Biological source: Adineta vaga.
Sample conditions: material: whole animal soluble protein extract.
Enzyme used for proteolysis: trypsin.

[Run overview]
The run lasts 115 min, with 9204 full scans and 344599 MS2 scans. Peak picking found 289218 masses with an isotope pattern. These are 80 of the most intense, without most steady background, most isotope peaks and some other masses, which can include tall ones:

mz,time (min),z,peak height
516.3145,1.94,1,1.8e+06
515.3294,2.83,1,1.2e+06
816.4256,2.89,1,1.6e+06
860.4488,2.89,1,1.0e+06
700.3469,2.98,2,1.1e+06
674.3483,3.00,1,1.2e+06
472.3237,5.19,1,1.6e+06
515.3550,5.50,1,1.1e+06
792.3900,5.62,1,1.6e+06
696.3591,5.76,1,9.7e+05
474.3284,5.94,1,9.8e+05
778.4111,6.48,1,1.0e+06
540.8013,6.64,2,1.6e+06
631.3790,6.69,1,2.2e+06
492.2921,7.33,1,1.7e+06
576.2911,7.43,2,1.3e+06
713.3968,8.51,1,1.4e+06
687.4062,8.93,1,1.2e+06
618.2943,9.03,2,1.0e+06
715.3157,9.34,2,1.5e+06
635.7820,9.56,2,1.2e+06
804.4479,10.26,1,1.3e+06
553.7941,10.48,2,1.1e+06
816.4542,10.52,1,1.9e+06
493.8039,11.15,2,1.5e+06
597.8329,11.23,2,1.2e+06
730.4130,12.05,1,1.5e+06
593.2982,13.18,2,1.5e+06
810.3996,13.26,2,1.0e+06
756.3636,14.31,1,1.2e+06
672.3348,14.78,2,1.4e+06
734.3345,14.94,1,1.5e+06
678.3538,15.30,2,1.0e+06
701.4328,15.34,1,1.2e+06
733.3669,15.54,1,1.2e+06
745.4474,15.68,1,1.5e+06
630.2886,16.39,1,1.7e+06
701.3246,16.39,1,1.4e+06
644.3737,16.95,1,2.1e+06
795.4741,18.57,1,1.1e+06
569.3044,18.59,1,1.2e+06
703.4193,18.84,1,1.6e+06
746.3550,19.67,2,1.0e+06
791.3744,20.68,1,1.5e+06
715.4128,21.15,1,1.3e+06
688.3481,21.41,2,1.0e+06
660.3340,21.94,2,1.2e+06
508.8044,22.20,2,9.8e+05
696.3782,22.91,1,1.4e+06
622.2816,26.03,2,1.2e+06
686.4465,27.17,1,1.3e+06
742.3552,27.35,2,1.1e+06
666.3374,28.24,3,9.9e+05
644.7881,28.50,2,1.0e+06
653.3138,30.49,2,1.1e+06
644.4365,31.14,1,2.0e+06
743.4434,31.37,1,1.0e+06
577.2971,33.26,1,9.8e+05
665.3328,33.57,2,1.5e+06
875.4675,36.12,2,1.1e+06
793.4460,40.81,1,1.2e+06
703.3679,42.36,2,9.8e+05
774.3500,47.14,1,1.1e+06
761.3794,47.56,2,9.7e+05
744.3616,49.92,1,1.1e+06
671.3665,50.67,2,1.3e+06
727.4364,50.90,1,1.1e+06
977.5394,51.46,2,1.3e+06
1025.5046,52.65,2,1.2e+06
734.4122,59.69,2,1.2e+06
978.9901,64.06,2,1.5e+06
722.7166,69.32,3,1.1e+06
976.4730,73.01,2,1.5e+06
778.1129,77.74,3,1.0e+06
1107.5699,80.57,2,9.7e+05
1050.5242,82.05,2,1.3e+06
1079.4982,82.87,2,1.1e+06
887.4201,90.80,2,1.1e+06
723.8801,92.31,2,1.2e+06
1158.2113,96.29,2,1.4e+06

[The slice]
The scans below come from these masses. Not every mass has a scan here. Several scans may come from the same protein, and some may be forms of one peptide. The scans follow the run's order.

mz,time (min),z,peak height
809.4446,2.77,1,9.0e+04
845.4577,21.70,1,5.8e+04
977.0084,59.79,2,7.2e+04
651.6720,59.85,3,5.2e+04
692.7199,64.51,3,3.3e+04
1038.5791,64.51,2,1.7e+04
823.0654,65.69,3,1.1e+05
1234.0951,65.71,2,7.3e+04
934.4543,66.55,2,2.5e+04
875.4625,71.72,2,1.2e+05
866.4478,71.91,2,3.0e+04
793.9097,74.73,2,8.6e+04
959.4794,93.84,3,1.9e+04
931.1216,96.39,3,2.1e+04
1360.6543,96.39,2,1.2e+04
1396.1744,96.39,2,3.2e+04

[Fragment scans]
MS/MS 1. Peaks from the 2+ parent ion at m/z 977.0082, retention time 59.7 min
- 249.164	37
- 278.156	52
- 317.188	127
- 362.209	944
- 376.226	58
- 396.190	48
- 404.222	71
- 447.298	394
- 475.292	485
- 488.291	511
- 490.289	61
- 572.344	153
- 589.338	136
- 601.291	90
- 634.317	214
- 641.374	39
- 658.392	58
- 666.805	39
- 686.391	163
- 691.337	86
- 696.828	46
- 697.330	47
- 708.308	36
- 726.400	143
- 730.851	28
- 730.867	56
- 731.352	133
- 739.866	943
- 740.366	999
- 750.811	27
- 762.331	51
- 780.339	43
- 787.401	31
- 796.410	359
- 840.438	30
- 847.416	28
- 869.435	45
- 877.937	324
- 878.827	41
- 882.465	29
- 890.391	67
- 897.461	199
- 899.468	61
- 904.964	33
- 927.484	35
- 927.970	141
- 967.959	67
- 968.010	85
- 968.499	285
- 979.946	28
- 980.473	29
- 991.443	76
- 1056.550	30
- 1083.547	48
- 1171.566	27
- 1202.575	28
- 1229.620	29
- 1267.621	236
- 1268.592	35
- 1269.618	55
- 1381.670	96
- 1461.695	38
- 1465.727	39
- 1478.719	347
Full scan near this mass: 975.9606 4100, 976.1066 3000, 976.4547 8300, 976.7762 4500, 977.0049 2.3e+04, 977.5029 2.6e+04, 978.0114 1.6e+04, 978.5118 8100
Possible peptides: {"VVYLPNPSWGNHTPIMK": 0.99}
From: Aspartate aminotransferase (EDS130_LOCUS20877, A0A814QF44, Adineta ricciae)
Identified fragments:
- y13²⁺ 13C, 740.366
- b3, 362.209
- y13²⁺, 739.866
- y4, 488.291
- b4, 475.292
- a4, 447.298
- y14²⁺, 796.410
- y13, 1478.719
- y15²⁺, 877.937
- p-NH3²⁺, 968.499
- y11, 1267.621
- y11²⁺, 634.317
- y8, 897.461
- b6, 686.391
- b5, 572.344
- y6, 726.400
- y5, 589.338
- y13-NH3²⁺, 731.352
- y12, 1381.670
- y12²⁺, 691.337
- p-H2O²⁺, 968.010
- internal VYL, 376.226
- a6, 658.392
- y2, 278.156
- y9, 1083.547
- internal PNPS, 396.190
- y15-NH3²⁺, 869.435
- b13, 1465.727
- y13-NH3, 1461.695
- y16²⁺, 927.484
- y14-H2O²⁺, 787.401
- y7, 840.438
- b9, 1056.550
- y13-H2O²⁺, 730.851

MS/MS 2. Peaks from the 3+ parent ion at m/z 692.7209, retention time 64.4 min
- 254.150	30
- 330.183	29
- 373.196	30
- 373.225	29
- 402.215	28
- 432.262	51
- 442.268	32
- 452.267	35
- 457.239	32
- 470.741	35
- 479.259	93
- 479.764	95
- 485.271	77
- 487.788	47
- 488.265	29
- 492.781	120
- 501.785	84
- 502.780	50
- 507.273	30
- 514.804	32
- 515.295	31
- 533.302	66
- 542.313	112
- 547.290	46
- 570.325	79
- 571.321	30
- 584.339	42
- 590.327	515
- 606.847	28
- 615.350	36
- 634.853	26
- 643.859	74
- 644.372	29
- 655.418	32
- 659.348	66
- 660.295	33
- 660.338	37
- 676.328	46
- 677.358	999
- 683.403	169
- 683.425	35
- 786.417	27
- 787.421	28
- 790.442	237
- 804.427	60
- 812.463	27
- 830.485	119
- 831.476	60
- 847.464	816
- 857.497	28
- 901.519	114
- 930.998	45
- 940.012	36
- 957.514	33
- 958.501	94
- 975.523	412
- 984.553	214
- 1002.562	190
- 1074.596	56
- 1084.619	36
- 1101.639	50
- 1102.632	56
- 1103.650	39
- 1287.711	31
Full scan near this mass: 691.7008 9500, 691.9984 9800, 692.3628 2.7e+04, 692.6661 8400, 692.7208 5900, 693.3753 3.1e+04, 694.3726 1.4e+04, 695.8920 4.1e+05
Possible peptides: {"VVKDQLFATVQGISGTGSLR": 0.99}
From: Aspartate aminotransferase (EDS130_LOCUS20877, A0A814QF44, Adineta ricciae)
Identified fragments:
- y7, 677.358
- y9, 847.464
- y6, 590.327
- y10, 975.523
- y8, 790.442
- b9-H2O, 984.553
- b9, 1002.562
- b6, 683.403
- b9-H2O²⁺, 492.781
- b7, 830.485
- b8, 901.519
- b10-H2O²⁺, 542.313
- y10-H2O²⁺ 13C, 479.764
- y10-NH3, 958.501
- y10-H2O²⁺, 479.259
- b9²⁺, 501.785
- b5, 570.325
- internal KDQL, 485.271
- b12²⁺, 643.859
- y5, 533.302
- y7-H2O, 659.348
- y11, 1074.596
- y4, 432.262
- b10, 1101.639
- y18-NH3²⁺, 930.998
- y7-NH3, 660.338
- b11²⁺, 615.350
- y10-H2O, 957.514
- b4, 442.268
- a6, 655.418
- y5-H2O, 515.295
- y10²⁺, 488.265
- b7-H2O, 812.463
- b12-H2O²⁺, 634.853

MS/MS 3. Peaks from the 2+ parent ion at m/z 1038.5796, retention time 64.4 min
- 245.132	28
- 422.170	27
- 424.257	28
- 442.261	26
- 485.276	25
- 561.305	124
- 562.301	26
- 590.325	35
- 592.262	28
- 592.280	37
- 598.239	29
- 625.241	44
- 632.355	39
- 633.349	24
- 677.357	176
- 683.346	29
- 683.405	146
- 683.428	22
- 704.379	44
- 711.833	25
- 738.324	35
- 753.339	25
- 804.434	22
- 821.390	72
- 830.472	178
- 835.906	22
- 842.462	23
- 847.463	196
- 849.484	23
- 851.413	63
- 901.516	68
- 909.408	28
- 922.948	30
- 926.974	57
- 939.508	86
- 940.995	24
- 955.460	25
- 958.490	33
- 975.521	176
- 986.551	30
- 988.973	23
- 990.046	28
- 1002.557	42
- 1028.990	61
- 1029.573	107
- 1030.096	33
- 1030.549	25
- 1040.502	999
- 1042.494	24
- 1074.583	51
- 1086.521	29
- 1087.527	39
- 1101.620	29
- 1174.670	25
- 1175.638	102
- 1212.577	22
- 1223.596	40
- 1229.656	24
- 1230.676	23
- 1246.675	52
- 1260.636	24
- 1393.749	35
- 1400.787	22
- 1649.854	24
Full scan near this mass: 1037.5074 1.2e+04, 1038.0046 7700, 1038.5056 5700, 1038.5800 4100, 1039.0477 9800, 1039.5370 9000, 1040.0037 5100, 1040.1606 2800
Same neutral mass as scan 2, in a different charge state and at about the same time. Shared peaks include that scan's b8, b9, b10, y6, y7, y9, y10 and y11.
Possible peptides: {"VVKDQLFATVQGISGTGSLR": 0.99}
From: Aspartate aminotransferase (EDS130_LOCUS20877, A0A814QF44, Adineta ricciae)
Identified fragments:
- y9, 847.463
- b7, 830.472
- y10, 975.521
- y7, 677.357
- b6, 683.405
- p-H2O²⁺, 1029.573
- y12, 1175.638
- y18²⁺, 939.508
- b8, 901.516
- y13, 1246.675
- y11, 1074.583
- b9, 1002.557
- y14, 1393.749
- y6, 590.325
- y10-NH3, 958.490
- b10, 1101.620
- b4-H2O, 424.257
- b4, 442.261
- y13-NH3, 1229.656
- b17-H2O²⁺, 842.462

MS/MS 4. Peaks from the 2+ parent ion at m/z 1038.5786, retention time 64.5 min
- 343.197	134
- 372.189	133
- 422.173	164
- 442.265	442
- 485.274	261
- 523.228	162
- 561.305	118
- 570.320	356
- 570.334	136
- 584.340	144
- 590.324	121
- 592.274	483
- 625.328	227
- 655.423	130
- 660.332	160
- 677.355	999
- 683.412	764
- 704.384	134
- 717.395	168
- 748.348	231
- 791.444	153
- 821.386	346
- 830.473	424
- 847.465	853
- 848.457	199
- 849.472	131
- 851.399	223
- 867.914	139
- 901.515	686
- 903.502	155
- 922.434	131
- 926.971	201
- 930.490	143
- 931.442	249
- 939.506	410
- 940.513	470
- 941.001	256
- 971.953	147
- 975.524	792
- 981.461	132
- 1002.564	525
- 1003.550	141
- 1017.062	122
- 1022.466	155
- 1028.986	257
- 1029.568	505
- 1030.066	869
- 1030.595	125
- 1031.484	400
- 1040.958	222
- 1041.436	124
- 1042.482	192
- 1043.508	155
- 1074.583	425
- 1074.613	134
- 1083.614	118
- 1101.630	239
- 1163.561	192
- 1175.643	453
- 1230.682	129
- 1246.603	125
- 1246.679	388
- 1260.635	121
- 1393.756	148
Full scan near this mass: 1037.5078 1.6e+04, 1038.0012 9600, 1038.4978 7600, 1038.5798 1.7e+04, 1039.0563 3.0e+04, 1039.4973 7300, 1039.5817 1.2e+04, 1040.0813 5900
The same neutral mass as scan 2, in a different charge state and at about the same time. Recurring here: that scan's b8, b9, b10, y6, y7, y9, y10 and y11.
Possible peptides: {"VVKDQLFATVQGISGTGSLR": 0.99}
From: Aspartate aminotransferase (EDS130_LOCUS20877, A0A814QF44, Adineta ricciae)
Identified fragments:
- y7, 677.355
- p-NH3²⁺, 1030.066
- y9, 847.465
- y10, 975.524
- b6, 683.412
- b8, 901.515
- b9, 1002.564
- p-H2O²⁺, 1029.568
- y12, 1175.643
- b4, 442.265
- y11, 1074.583
- b7, 830.473
- y18²⁺, 939.506
- y13, 1246.679
- b5, 570.320
- internal KDQL, 485.274
- b10, 1101.630
- y7-NH3, 660.332
- y14, 1393.756
- y18-H2O²⁺, 930.490
- internal VKD, 343.197
- internal KDQ, 372.189
- y6, 590.324
- b10-H2O, 1083.614

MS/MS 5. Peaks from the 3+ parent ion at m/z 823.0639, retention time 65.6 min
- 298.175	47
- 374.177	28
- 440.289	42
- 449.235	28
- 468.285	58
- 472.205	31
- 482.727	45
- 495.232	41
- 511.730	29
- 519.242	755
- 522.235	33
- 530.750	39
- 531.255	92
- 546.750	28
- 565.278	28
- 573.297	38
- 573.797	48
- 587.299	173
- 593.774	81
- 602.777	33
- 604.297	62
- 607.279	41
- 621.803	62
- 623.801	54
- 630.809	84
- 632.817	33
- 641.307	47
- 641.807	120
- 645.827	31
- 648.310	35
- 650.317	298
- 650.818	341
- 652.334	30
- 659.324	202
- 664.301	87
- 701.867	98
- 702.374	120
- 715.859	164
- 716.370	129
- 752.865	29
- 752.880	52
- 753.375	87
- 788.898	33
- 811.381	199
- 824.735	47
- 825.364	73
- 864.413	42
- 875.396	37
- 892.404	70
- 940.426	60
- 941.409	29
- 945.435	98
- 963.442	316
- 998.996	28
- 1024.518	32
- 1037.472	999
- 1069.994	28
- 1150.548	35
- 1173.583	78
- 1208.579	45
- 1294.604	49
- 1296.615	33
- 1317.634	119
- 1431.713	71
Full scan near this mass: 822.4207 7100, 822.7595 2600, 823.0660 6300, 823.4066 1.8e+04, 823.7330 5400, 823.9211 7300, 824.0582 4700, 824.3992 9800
Possible peptides: unassigned

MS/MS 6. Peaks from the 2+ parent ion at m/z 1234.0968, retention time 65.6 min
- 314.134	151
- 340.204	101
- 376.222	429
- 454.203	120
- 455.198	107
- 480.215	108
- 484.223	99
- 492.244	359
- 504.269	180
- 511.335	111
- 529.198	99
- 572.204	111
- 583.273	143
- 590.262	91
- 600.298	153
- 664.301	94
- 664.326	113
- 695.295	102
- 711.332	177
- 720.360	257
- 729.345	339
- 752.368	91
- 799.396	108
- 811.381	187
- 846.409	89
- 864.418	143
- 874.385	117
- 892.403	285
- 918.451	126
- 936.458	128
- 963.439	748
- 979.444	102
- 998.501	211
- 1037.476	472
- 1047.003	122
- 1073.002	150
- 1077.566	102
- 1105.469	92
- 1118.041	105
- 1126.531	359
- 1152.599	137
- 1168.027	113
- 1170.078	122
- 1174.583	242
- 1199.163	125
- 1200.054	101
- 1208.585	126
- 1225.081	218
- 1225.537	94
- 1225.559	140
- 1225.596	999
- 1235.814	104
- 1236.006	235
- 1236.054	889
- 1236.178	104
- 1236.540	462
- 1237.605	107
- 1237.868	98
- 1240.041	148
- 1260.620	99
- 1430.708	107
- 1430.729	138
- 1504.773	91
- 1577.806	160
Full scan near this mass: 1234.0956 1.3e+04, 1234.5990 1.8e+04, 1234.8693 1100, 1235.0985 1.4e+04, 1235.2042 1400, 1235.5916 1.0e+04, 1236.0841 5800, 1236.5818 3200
Possible peptides: not identified

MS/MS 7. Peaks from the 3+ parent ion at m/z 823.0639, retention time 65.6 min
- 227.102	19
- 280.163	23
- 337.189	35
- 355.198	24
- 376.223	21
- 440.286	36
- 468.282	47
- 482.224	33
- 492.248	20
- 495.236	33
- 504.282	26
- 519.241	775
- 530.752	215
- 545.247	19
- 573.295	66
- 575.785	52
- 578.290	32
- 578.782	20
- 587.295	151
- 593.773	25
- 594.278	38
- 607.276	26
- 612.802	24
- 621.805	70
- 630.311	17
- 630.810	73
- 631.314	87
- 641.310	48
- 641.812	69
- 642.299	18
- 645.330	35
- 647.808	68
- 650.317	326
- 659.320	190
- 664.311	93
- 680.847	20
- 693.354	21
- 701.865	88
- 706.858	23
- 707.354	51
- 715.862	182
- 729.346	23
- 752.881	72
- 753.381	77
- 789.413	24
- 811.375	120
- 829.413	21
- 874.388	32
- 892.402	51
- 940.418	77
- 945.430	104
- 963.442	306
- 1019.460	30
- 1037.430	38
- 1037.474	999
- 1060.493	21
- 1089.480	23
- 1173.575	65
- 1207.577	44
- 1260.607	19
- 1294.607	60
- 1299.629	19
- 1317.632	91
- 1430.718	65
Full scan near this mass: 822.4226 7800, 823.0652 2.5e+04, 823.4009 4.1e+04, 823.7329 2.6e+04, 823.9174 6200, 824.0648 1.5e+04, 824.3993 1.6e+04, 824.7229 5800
Possible peptides: not identified

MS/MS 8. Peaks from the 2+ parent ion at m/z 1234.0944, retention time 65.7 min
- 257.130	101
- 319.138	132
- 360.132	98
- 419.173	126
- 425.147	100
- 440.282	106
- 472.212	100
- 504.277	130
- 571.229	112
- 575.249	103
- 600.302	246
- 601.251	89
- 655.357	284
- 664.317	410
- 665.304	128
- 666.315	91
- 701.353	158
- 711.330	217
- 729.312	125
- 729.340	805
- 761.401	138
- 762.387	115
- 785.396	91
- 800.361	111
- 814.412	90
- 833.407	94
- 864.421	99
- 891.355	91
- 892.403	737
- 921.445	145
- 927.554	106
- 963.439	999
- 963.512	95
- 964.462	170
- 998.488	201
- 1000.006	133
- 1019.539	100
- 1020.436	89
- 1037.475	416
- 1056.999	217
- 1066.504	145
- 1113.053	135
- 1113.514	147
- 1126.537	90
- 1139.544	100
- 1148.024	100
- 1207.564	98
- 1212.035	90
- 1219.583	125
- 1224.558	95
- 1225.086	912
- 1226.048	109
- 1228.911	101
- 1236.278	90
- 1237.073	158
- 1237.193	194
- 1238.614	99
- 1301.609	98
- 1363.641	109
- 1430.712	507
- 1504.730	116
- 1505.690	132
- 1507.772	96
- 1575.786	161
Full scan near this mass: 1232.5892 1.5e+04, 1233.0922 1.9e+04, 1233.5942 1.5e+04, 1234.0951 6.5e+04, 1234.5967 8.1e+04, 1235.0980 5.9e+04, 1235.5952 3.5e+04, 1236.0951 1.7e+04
Possible peptides: no peptide assigned

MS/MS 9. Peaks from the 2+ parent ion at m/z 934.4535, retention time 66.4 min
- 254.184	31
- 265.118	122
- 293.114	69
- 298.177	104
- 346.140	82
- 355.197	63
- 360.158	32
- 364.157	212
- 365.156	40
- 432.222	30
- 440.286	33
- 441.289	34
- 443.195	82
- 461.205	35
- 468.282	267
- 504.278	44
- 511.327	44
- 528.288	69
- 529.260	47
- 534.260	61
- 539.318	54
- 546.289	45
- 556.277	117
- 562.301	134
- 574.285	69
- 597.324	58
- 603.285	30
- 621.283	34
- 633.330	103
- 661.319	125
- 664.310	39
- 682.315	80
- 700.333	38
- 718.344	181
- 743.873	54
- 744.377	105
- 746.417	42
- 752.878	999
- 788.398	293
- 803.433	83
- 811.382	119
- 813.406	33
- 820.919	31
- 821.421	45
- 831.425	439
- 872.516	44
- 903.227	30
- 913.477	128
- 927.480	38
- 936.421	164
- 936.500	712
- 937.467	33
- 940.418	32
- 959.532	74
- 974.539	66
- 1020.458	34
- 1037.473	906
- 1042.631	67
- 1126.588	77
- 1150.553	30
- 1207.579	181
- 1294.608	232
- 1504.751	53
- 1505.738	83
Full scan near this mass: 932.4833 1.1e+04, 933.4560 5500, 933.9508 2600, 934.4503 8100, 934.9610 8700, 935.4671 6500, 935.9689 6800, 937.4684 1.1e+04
Possible peptides: {"EYAPISGIPEFC[Carbamidomethyl]QASAK": 0.99}
From: Aspartate aminotransferase (EDS130_LOCUS20877, A0A814QF44, Adineta ricciae)
Identified fragments:
- y14²⁺, 752.878
- y9, 1037.473
- b8, 831.425
- y15²⁺, 788.398
- internal PISGI, 468.282
- y12, 1294.608
- b7, 718.344
- y11, 1207.579
- b6, 661.319
- a2, 265.118
- y7, 811.382
- b5-H2O, 556.277
- internal PIS, 298.177
- a6, 633.330
- a8, 803.433
- b3-H2O, 346.140
- b4-H2O, 443.195
- b2, 293.114
- b5, 574.285
- internal PISG, 355.197
- y14-H2O²⁺, 743.873
- y14, 1504.751
- a5, 546.289
- y5, 504.278
- y6, 664.310
- b7-H2O, 700.333
- b4, 461.205
- y9-NH3, 1020.458
- b8-H2O, 813.406
- y8, 940.418
- y10, 1150.553

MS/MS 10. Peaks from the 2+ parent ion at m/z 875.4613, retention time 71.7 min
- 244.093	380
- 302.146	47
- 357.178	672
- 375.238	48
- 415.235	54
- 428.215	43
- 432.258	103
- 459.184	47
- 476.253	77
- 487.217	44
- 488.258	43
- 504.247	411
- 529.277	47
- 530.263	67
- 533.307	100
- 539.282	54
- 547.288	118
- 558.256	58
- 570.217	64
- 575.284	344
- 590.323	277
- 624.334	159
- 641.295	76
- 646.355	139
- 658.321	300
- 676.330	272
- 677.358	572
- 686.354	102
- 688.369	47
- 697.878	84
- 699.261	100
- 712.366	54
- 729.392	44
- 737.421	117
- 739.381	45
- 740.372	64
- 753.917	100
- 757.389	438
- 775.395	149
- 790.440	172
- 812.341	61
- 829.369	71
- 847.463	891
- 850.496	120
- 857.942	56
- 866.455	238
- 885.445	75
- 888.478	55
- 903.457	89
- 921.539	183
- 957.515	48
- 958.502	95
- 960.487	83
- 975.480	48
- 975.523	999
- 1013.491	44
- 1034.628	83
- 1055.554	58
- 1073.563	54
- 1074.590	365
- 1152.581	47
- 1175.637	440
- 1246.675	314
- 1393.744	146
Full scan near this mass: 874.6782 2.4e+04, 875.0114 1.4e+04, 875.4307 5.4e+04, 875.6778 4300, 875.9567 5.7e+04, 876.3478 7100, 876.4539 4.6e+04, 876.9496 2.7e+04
Compared with scan 2, this peptide measures about 326.23 Da lighter. Recurring here: scan 2's y5, y6, y7, y8, y9, y10, y10²⁺ and y11. Shifted by that mass: that scan's b5 to 244.093 (b2 here), b6 to 357.178 (b3 here), b7 to 504.247 (b4 here), b8 to 575.284 (b5 here), b9 to 676.330 (b6 here).
Possible peptides: {"DQLFATVQGISGTGSLR": 0.99}
From: Aspartate aminotransferase (EDS130_LOCUS20877, A0A814QF44, Adineta ricciae)
Identified fragments:
- y10, 975.523
- y9, 847.463
- b3, 357.178
- y7, 677.358
- y12, 1175.637
- b7-H2O, 757.389
- b4, 504.247
- b2, 244.093
- y11, 1074.590
- b5, 575.284
- y13, 1246.675
- b6-H2O, 658.321
- y6, 590.323
- b6, 676.330
- p-H2O²⁺, 866.455
- y8, 790.440
- b7, 775.395
- y14, 1393.744
- a5, 547.288
- y4, 432.258
- y15²⁺, 753.917
- y5, 533.307
- y10-NH3, 958.502
- b8, 903.457
- b9, 960.487
- a4, 476.253
- b8-H2O, 885.445
- b10-H2O, 1055.554
- b5-NH3, 558.256
- y4-NH3, 415.235
- b10, 1073.563
- y3, 375.238
- y10-H2O, 957.515
- y14-H2O²⁺, 688.369
- b4-NH3, 487.217
- y10²⁺, 488.258

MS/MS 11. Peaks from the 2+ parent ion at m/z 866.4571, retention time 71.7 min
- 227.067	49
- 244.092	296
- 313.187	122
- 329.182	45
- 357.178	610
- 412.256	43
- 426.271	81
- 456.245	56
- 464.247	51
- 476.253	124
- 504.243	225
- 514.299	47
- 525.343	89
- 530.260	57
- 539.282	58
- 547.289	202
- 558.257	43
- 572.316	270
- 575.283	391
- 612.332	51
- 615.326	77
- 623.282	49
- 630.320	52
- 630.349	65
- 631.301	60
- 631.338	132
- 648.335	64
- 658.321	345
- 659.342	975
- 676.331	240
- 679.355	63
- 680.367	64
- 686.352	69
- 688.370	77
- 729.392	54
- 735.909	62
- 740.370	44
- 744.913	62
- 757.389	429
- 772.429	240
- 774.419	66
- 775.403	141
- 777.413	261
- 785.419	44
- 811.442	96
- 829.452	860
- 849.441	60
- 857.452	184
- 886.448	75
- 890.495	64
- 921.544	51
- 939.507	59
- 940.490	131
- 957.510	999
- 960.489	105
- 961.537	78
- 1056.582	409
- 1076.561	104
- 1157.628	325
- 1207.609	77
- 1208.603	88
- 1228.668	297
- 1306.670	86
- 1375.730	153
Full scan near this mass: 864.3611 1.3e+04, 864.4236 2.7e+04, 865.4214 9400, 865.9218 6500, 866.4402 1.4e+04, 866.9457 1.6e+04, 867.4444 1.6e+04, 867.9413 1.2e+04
Possible peptides: {"DQLFATVQGISGT[Dehydrated]GSLR": 0.50, "DQLFATVQGISGTGS[Dehydrated]LR": 0.35}
From: Aspartate aminotransferase (EDS130_LOCUS20877, A0A814QF44, Adineta ricciae)
Identified fragments for the leading candidate:
- y10, 957.510
- y7, 659.342
- y9, 829.452
- b3, 357.178
- b7-H2O, 757.389
- y11, 1056.582
- b5, 575.283
- b6-H2O, 658.321
- y12, 1157.628
- y13, 1228.668
- b2, 244.092
- y6, 572.316
- y8, 772.429
- b6, 676.331
- b4, 504.243
- a5, 547.289
- p-H2O²⁺, 857.452
- y14, 1375.730
- b7, 775.403
- y10-NH3, 940.490
- a4, 476.253
- b9, 960.489
- y9-H2O, 811.442
- y14²⁺, 688.370
- a6, 648.335
- y14-H2O²⁺, 679.355
- y15-H2O²⁺, 735.909
- y15²⁺, 744.913
- y10-H2O, 939.507
- b2-NH3, 227.067
- a3, 329.182
- b5-NH3, 558.257

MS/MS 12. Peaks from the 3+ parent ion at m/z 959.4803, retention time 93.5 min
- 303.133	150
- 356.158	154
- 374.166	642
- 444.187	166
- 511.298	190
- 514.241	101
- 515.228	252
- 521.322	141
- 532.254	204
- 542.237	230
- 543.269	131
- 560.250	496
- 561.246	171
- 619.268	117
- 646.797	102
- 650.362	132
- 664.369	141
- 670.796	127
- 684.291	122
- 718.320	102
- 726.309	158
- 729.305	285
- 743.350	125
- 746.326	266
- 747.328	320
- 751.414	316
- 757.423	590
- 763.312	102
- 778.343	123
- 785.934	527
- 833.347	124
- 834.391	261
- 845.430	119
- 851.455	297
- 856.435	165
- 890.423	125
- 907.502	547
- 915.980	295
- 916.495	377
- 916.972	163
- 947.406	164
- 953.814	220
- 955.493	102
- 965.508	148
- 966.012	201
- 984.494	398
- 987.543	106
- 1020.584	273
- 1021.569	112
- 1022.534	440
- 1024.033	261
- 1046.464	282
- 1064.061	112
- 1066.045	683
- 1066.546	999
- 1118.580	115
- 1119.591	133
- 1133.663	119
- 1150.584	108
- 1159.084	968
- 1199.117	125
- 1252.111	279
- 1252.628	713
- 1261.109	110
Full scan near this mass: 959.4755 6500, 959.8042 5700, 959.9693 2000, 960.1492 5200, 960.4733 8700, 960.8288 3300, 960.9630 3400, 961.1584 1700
Possible peptides: {"STNAWWSNVEMGPPDAILGVTEAFKR": 0.99}
From: Aspartate aminotransferase (EDS130_LOCUS20877, A0A814QF44, Adineta ricciae)
Identified fragments:
- y20²⁺ 13C, 1066.546
- y21²⁺, 1159.084
- y20²⁺, 1066.045
- b4, 374.166
- y14²⁺, 757.423
- y8, 907.502
- y15²⁺, 785.934
- b5, 560.250
- y19²⁺, 1022.534
- y6, 751.414
- y16²⁺, 851.455
- y17²⁺, 915.980
- b6-NH3, 729.305
- b9, 1046.464
- y22²⁺, 1252.111
- y9, 1020.584
- b6, 746.326
- b5-H2O, 542.237
- p-NH3³⁺, 953.814
- a5, 532.254
- y18²⁺ 13C, 966.012
- b8, 947.406
- b4-H2O, 356.158
- b3, 303.133
- y18²⁺, 965.508
- y4, 521.322
- y5, 650.362
- b7, 833.347
- y10, 1133.663
- y21-NH3²⁺, 1150.584

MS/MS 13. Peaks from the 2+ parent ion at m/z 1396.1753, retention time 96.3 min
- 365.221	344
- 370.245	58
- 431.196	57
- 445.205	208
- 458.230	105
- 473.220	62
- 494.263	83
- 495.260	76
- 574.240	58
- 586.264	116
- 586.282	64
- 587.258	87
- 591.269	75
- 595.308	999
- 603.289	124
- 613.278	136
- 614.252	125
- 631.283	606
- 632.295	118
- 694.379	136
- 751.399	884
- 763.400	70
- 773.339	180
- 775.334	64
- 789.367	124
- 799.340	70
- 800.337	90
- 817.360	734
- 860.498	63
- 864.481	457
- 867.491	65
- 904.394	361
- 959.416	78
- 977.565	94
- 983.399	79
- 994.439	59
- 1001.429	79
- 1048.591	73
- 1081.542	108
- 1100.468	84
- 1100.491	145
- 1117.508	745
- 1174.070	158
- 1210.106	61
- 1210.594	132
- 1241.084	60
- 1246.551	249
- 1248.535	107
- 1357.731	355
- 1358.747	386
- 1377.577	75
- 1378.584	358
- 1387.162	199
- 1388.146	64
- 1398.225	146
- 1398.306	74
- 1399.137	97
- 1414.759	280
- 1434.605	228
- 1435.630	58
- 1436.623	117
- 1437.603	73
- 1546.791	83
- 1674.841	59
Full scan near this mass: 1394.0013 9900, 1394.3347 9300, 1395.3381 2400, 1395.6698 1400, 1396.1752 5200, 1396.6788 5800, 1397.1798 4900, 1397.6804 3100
Possible peptides: {"ASTNAWWSNVEMGPPDAILGVTEAFK": 0.99}
From: Aspartate aminotransferase (EDS130_LOCUS20877, A0A814QF44, Adineta ricciae)
Identified fragments:
- y5, 595.308
- y7, 751.399
- b10, 1117.508
- b7, 817.360
- b6, 631.283
- y8, 864.481
- b8, 904.394
- y13, 1357.731
- y3, 365.221
- y14, 1414.759
- b11, 1246.551
- b13, 1434.605
- b5, 445.205
- p-H2O²⁺, 1387.162
- y21²⁺, 1174.070
- b6-H2O, 613.278
- y6, 694.379
- b6-NH3, 614.252
- a6, 603.289
- a7, 789.367
- y9, 977.565
- b7-NH3, 800.337
- b10-NH3, 1100.468
- y4, 494.263
- b12, 1377.577
- y10, 1048.591
- b7-H2O, 799.340
- y16, 1674.841
- internal WWSN, 574.240

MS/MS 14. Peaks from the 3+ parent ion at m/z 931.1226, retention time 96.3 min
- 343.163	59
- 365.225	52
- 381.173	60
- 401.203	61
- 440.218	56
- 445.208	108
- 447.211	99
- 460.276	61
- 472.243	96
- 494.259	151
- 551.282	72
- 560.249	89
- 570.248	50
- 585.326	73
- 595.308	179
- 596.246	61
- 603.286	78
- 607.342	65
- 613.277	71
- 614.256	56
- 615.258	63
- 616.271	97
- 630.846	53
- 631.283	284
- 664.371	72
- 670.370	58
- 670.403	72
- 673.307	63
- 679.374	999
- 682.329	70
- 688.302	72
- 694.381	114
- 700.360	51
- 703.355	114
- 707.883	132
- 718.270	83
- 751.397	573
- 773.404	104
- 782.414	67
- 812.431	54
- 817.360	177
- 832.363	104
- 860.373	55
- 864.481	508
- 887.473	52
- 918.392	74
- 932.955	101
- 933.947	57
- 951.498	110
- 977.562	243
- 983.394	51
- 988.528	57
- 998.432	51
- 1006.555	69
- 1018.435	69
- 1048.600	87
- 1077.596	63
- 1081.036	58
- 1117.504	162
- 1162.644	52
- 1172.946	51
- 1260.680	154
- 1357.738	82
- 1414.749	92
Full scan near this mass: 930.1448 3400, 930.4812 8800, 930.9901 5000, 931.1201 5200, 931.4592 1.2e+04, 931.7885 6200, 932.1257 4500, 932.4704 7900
The same neutral mass as scan 13, in a different charge state and at about the same time. Recurring here: scan 13's y5, y6, y7, y8, y9, y10, y13 and y14.
Possible peptides: {"ASTNAWWSNVEMGPPDAILGVTEAFK": 0.99}
From: Aspartate aminotransferase (EDS130_LOCUS20877, A0A814QF44, Adineta ricciae)
Identified fragments:
- y13²⁺, 679.374
- y7, 751.397
- y8, 864.481
- b6, 631.283
- y9, 977.562
- y5, 595.308
- b7, 817.360
- b10, 1117.504
- y12, 1260.680
- y4, 494.259
- y14²⁺, 707.883
- y6, 694.381
- b5, 445.208
- y15²⁺, 773.404
- y14, 1414.749
- y10, 1048.600
- y13, 1357.738
- a6, 603.286
- b6-H2O, 613.277
- b9, 1018.435
- internal PPDAIL, 607.342
- internal VTEA, 401.203
- internal NVE, 343.163
- y20²⁺, 1081.036
- y13-H2O²⁺, 670.370
- b6-NH3, 614.256
- y12²⁺, 630.846

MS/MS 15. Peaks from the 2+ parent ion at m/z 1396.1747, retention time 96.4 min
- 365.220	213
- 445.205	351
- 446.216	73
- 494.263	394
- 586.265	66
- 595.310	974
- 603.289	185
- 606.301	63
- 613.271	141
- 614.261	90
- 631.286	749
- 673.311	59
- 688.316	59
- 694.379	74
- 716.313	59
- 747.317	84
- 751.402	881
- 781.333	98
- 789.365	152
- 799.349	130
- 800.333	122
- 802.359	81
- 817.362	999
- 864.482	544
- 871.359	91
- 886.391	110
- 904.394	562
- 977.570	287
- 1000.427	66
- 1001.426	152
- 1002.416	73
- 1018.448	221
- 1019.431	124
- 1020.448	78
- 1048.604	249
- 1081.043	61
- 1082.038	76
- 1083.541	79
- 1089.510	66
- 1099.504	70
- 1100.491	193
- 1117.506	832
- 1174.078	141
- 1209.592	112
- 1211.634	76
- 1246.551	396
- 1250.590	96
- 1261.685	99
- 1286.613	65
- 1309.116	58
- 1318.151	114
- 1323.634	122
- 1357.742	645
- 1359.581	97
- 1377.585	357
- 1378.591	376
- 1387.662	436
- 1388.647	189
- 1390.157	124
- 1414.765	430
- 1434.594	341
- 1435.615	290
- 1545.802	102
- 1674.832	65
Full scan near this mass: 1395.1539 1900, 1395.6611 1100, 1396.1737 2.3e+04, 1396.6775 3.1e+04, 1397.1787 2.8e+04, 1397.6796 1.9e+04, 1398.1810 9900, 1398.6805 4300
Same precursor as scan 13 and at about the same time. Recurring here: that scan's y7, y8, y9, y10, y13, y14, y16 and y21²⁺.
Possible peptides: {"ASTNAWWSNVEMGPPDAILGVTEAFK": 0.99}
From: Aspartate aminotransferase (EDS130_LOCUS20877, A0A814QF44, Adineta ricciae)
Identified fragments:
- b7, 817.362
- y5, 595.310
- y7, 751.402
- b10, 1117.506
- b6, 631.286
- y13, 1357.742
- b8, 904.394
- y8, 864.482
- p-NH3²⁺, 1387.662
- y14, 1414.765
- b11, 1246.551
- y4, 494.263
- b12 13C, 1378.591
- b12, 1377.585
- b5, 445.205
- b13, 1434.594
- y9, 977.570
- y10, 1048.604
- b9, 1018.448
- y3, 365.220
- b10-NH3, 1100.491
- a6, 603.289
- a7, 789.365
- b9-NH3, 1001.426
- b6-H2O, 613.271
- y21²⁺, 1174.078
- b7-H2O, 799.349
- b7-NH3, 800.333
- y22²⁺, 1209.592
- b8-H2O, 886.391
- y15, 1545.802
- b12-H2O, 1359.581
- b6-NH3, 614.261
- y6, 694.379
- b10-H2O, 1099.504
- b9-H2O, 1000.427
- a10, 1089.510
- y16, 1674.832
- y20²⁺, 1081.043

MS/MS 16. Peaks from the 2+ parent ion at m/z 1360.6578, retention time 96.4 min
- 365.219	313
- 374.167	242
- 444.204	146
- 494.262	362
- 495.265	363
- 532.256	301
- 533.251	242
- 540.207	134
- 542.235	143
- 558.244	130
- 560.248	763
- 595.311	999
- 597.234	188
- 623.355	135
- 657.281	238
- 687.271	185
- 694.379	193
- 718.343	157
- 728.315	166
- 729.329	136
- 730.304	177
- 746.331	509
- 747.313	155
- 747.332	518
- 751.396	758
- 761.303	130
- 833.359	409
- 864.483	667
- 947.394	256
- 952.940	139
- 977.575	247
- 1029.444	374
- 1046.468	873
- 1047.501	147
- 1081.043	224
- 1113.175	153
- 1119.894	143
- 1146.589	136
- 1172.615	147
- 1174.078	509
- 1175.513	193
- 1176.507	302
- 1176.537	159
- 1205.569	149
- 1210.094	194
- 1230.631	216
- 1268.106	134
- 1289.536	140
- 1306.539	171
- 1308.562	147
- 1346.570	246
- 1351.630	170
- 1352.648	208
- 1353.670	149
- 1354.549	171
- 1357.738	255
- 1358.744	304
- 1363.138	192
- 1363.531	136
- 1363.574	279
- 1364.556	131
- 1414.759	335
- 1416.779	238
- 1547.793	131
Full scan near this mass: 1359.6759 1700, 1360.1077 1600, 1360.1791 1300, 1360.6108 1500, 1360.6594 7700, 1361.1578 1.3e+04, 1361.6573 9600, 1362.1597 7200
Relative to scan 15, the neutral mass is about 71.03 Da lighter. The two peak together, so the shorter may have broken off the longer in the ion source. Shared peaks include that scan's y6, y7, y8, y9, y13, y14, y20²⁺ and y21²⁺. Moved by the same mass: that scan's b5 to 374.167 (b4 here), b6 to 560.248 (b5 here), b7 to 746.331 (b6 here), b8 to 833.359 (b7 here), b9 to 947.394 (b8 here).
Possible peptides: {"STNAWWSNVEMGPPDAILGVTEAFK": 0.99}
From: Aspartate aminotransferase (EDS130_LOCUS20877, A0A814QF44, Adineta ricciae)
Identified fragments:
- y5, 595.311
- b9, 1046.468
- b5, 560.248
- y7, 751.396
- y8, 864.483
- b6, 746.331
- y21²⁺, 1174.078
- b7, 833.359
- b9-NH3, 1029.444
- y4, 494.262
- y14, 1414.759
- y3, 365.219
- y13 13C, 1358.744
- a5, 532.256
- b12, 1363.574
- b8, 947.394
- y13, 1357.738
- y9, 977.575
- b4, 374.167
- y20²⁺, 1081.043
- y6, 694.379
- b10, 1175.513
- b6-H2O, 728.315
- internal AWW, 444.204
- b5-H2O, 542.235
- b11-NH3, 1289.536
- internal NAWW, 558.244

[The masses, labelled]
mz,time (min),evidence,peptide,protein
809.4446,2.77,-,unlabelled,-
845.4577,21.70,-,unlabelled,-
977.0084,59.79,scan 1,VVYLPNPSWGNHTPIMK,Aspartate aminotransferase (A0A814QF44)
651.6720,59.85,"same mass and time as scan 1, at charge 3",VVYLPNPSWGNHTPIMK,Aspartate aminotransferase (A0A814QF44)
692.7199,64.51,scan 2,VVKDQLFATVQGISGTGSLR,Aspartate aminotransferase (A0A814QF44)
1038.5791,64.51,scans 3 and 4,VVKDQLFATVQGISGTGSLR,Aspartate aminotransferase (A0A814QF44)
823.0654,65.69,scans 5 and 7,unlabelled,-
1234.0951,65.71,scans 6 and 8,unlabelled,-
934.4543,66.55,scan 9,EYAPISGIPEFC[Carbamidomethyl]QASAK,Aspartate aminotransferase (A0A814QF44)
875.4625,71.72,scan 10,DQLFATVQGISGTGSLR,Aspartate aminotransferase (A0A814QF44)
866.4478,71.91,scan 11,DQLFATVQGISGT[Dehydrated]GSLR (site uncertain),Aspartate aminotransferase (A0A814QF44)
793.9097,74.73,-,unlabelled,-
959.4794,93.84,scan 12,STNAWWSNVEMGPPDAILGVTEAFKR,Aspartate aminotransferase (A0A814QF44)
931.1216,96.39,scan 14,ASTNAWWSNVEMGPPDAILGVTEAFK,Aspartate aminotransferase (A0A814QF44)
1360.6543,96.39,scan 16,STNAWWSNVEMGPPDAILGVTEAFK,Aspartate aminotransferase (A0A814QF44)
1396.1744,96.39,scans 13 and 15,ASTNAWWSNVEMGPPDAILGVTEAFK,Aspartate aminotransferase (A0A814QF44)

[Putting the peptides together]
- Scans 1, 2, 3, 4, 9, 10, 11, 12, 13, 14, 15 and 16: 7 peptides of Aspartate aminotransferase (EDS130_LOCUS20877, A0A814QF44, Adineta ricciae). These scans cover residues 53-79, 121-137, 146-165 and 180-196 of its 456 residues.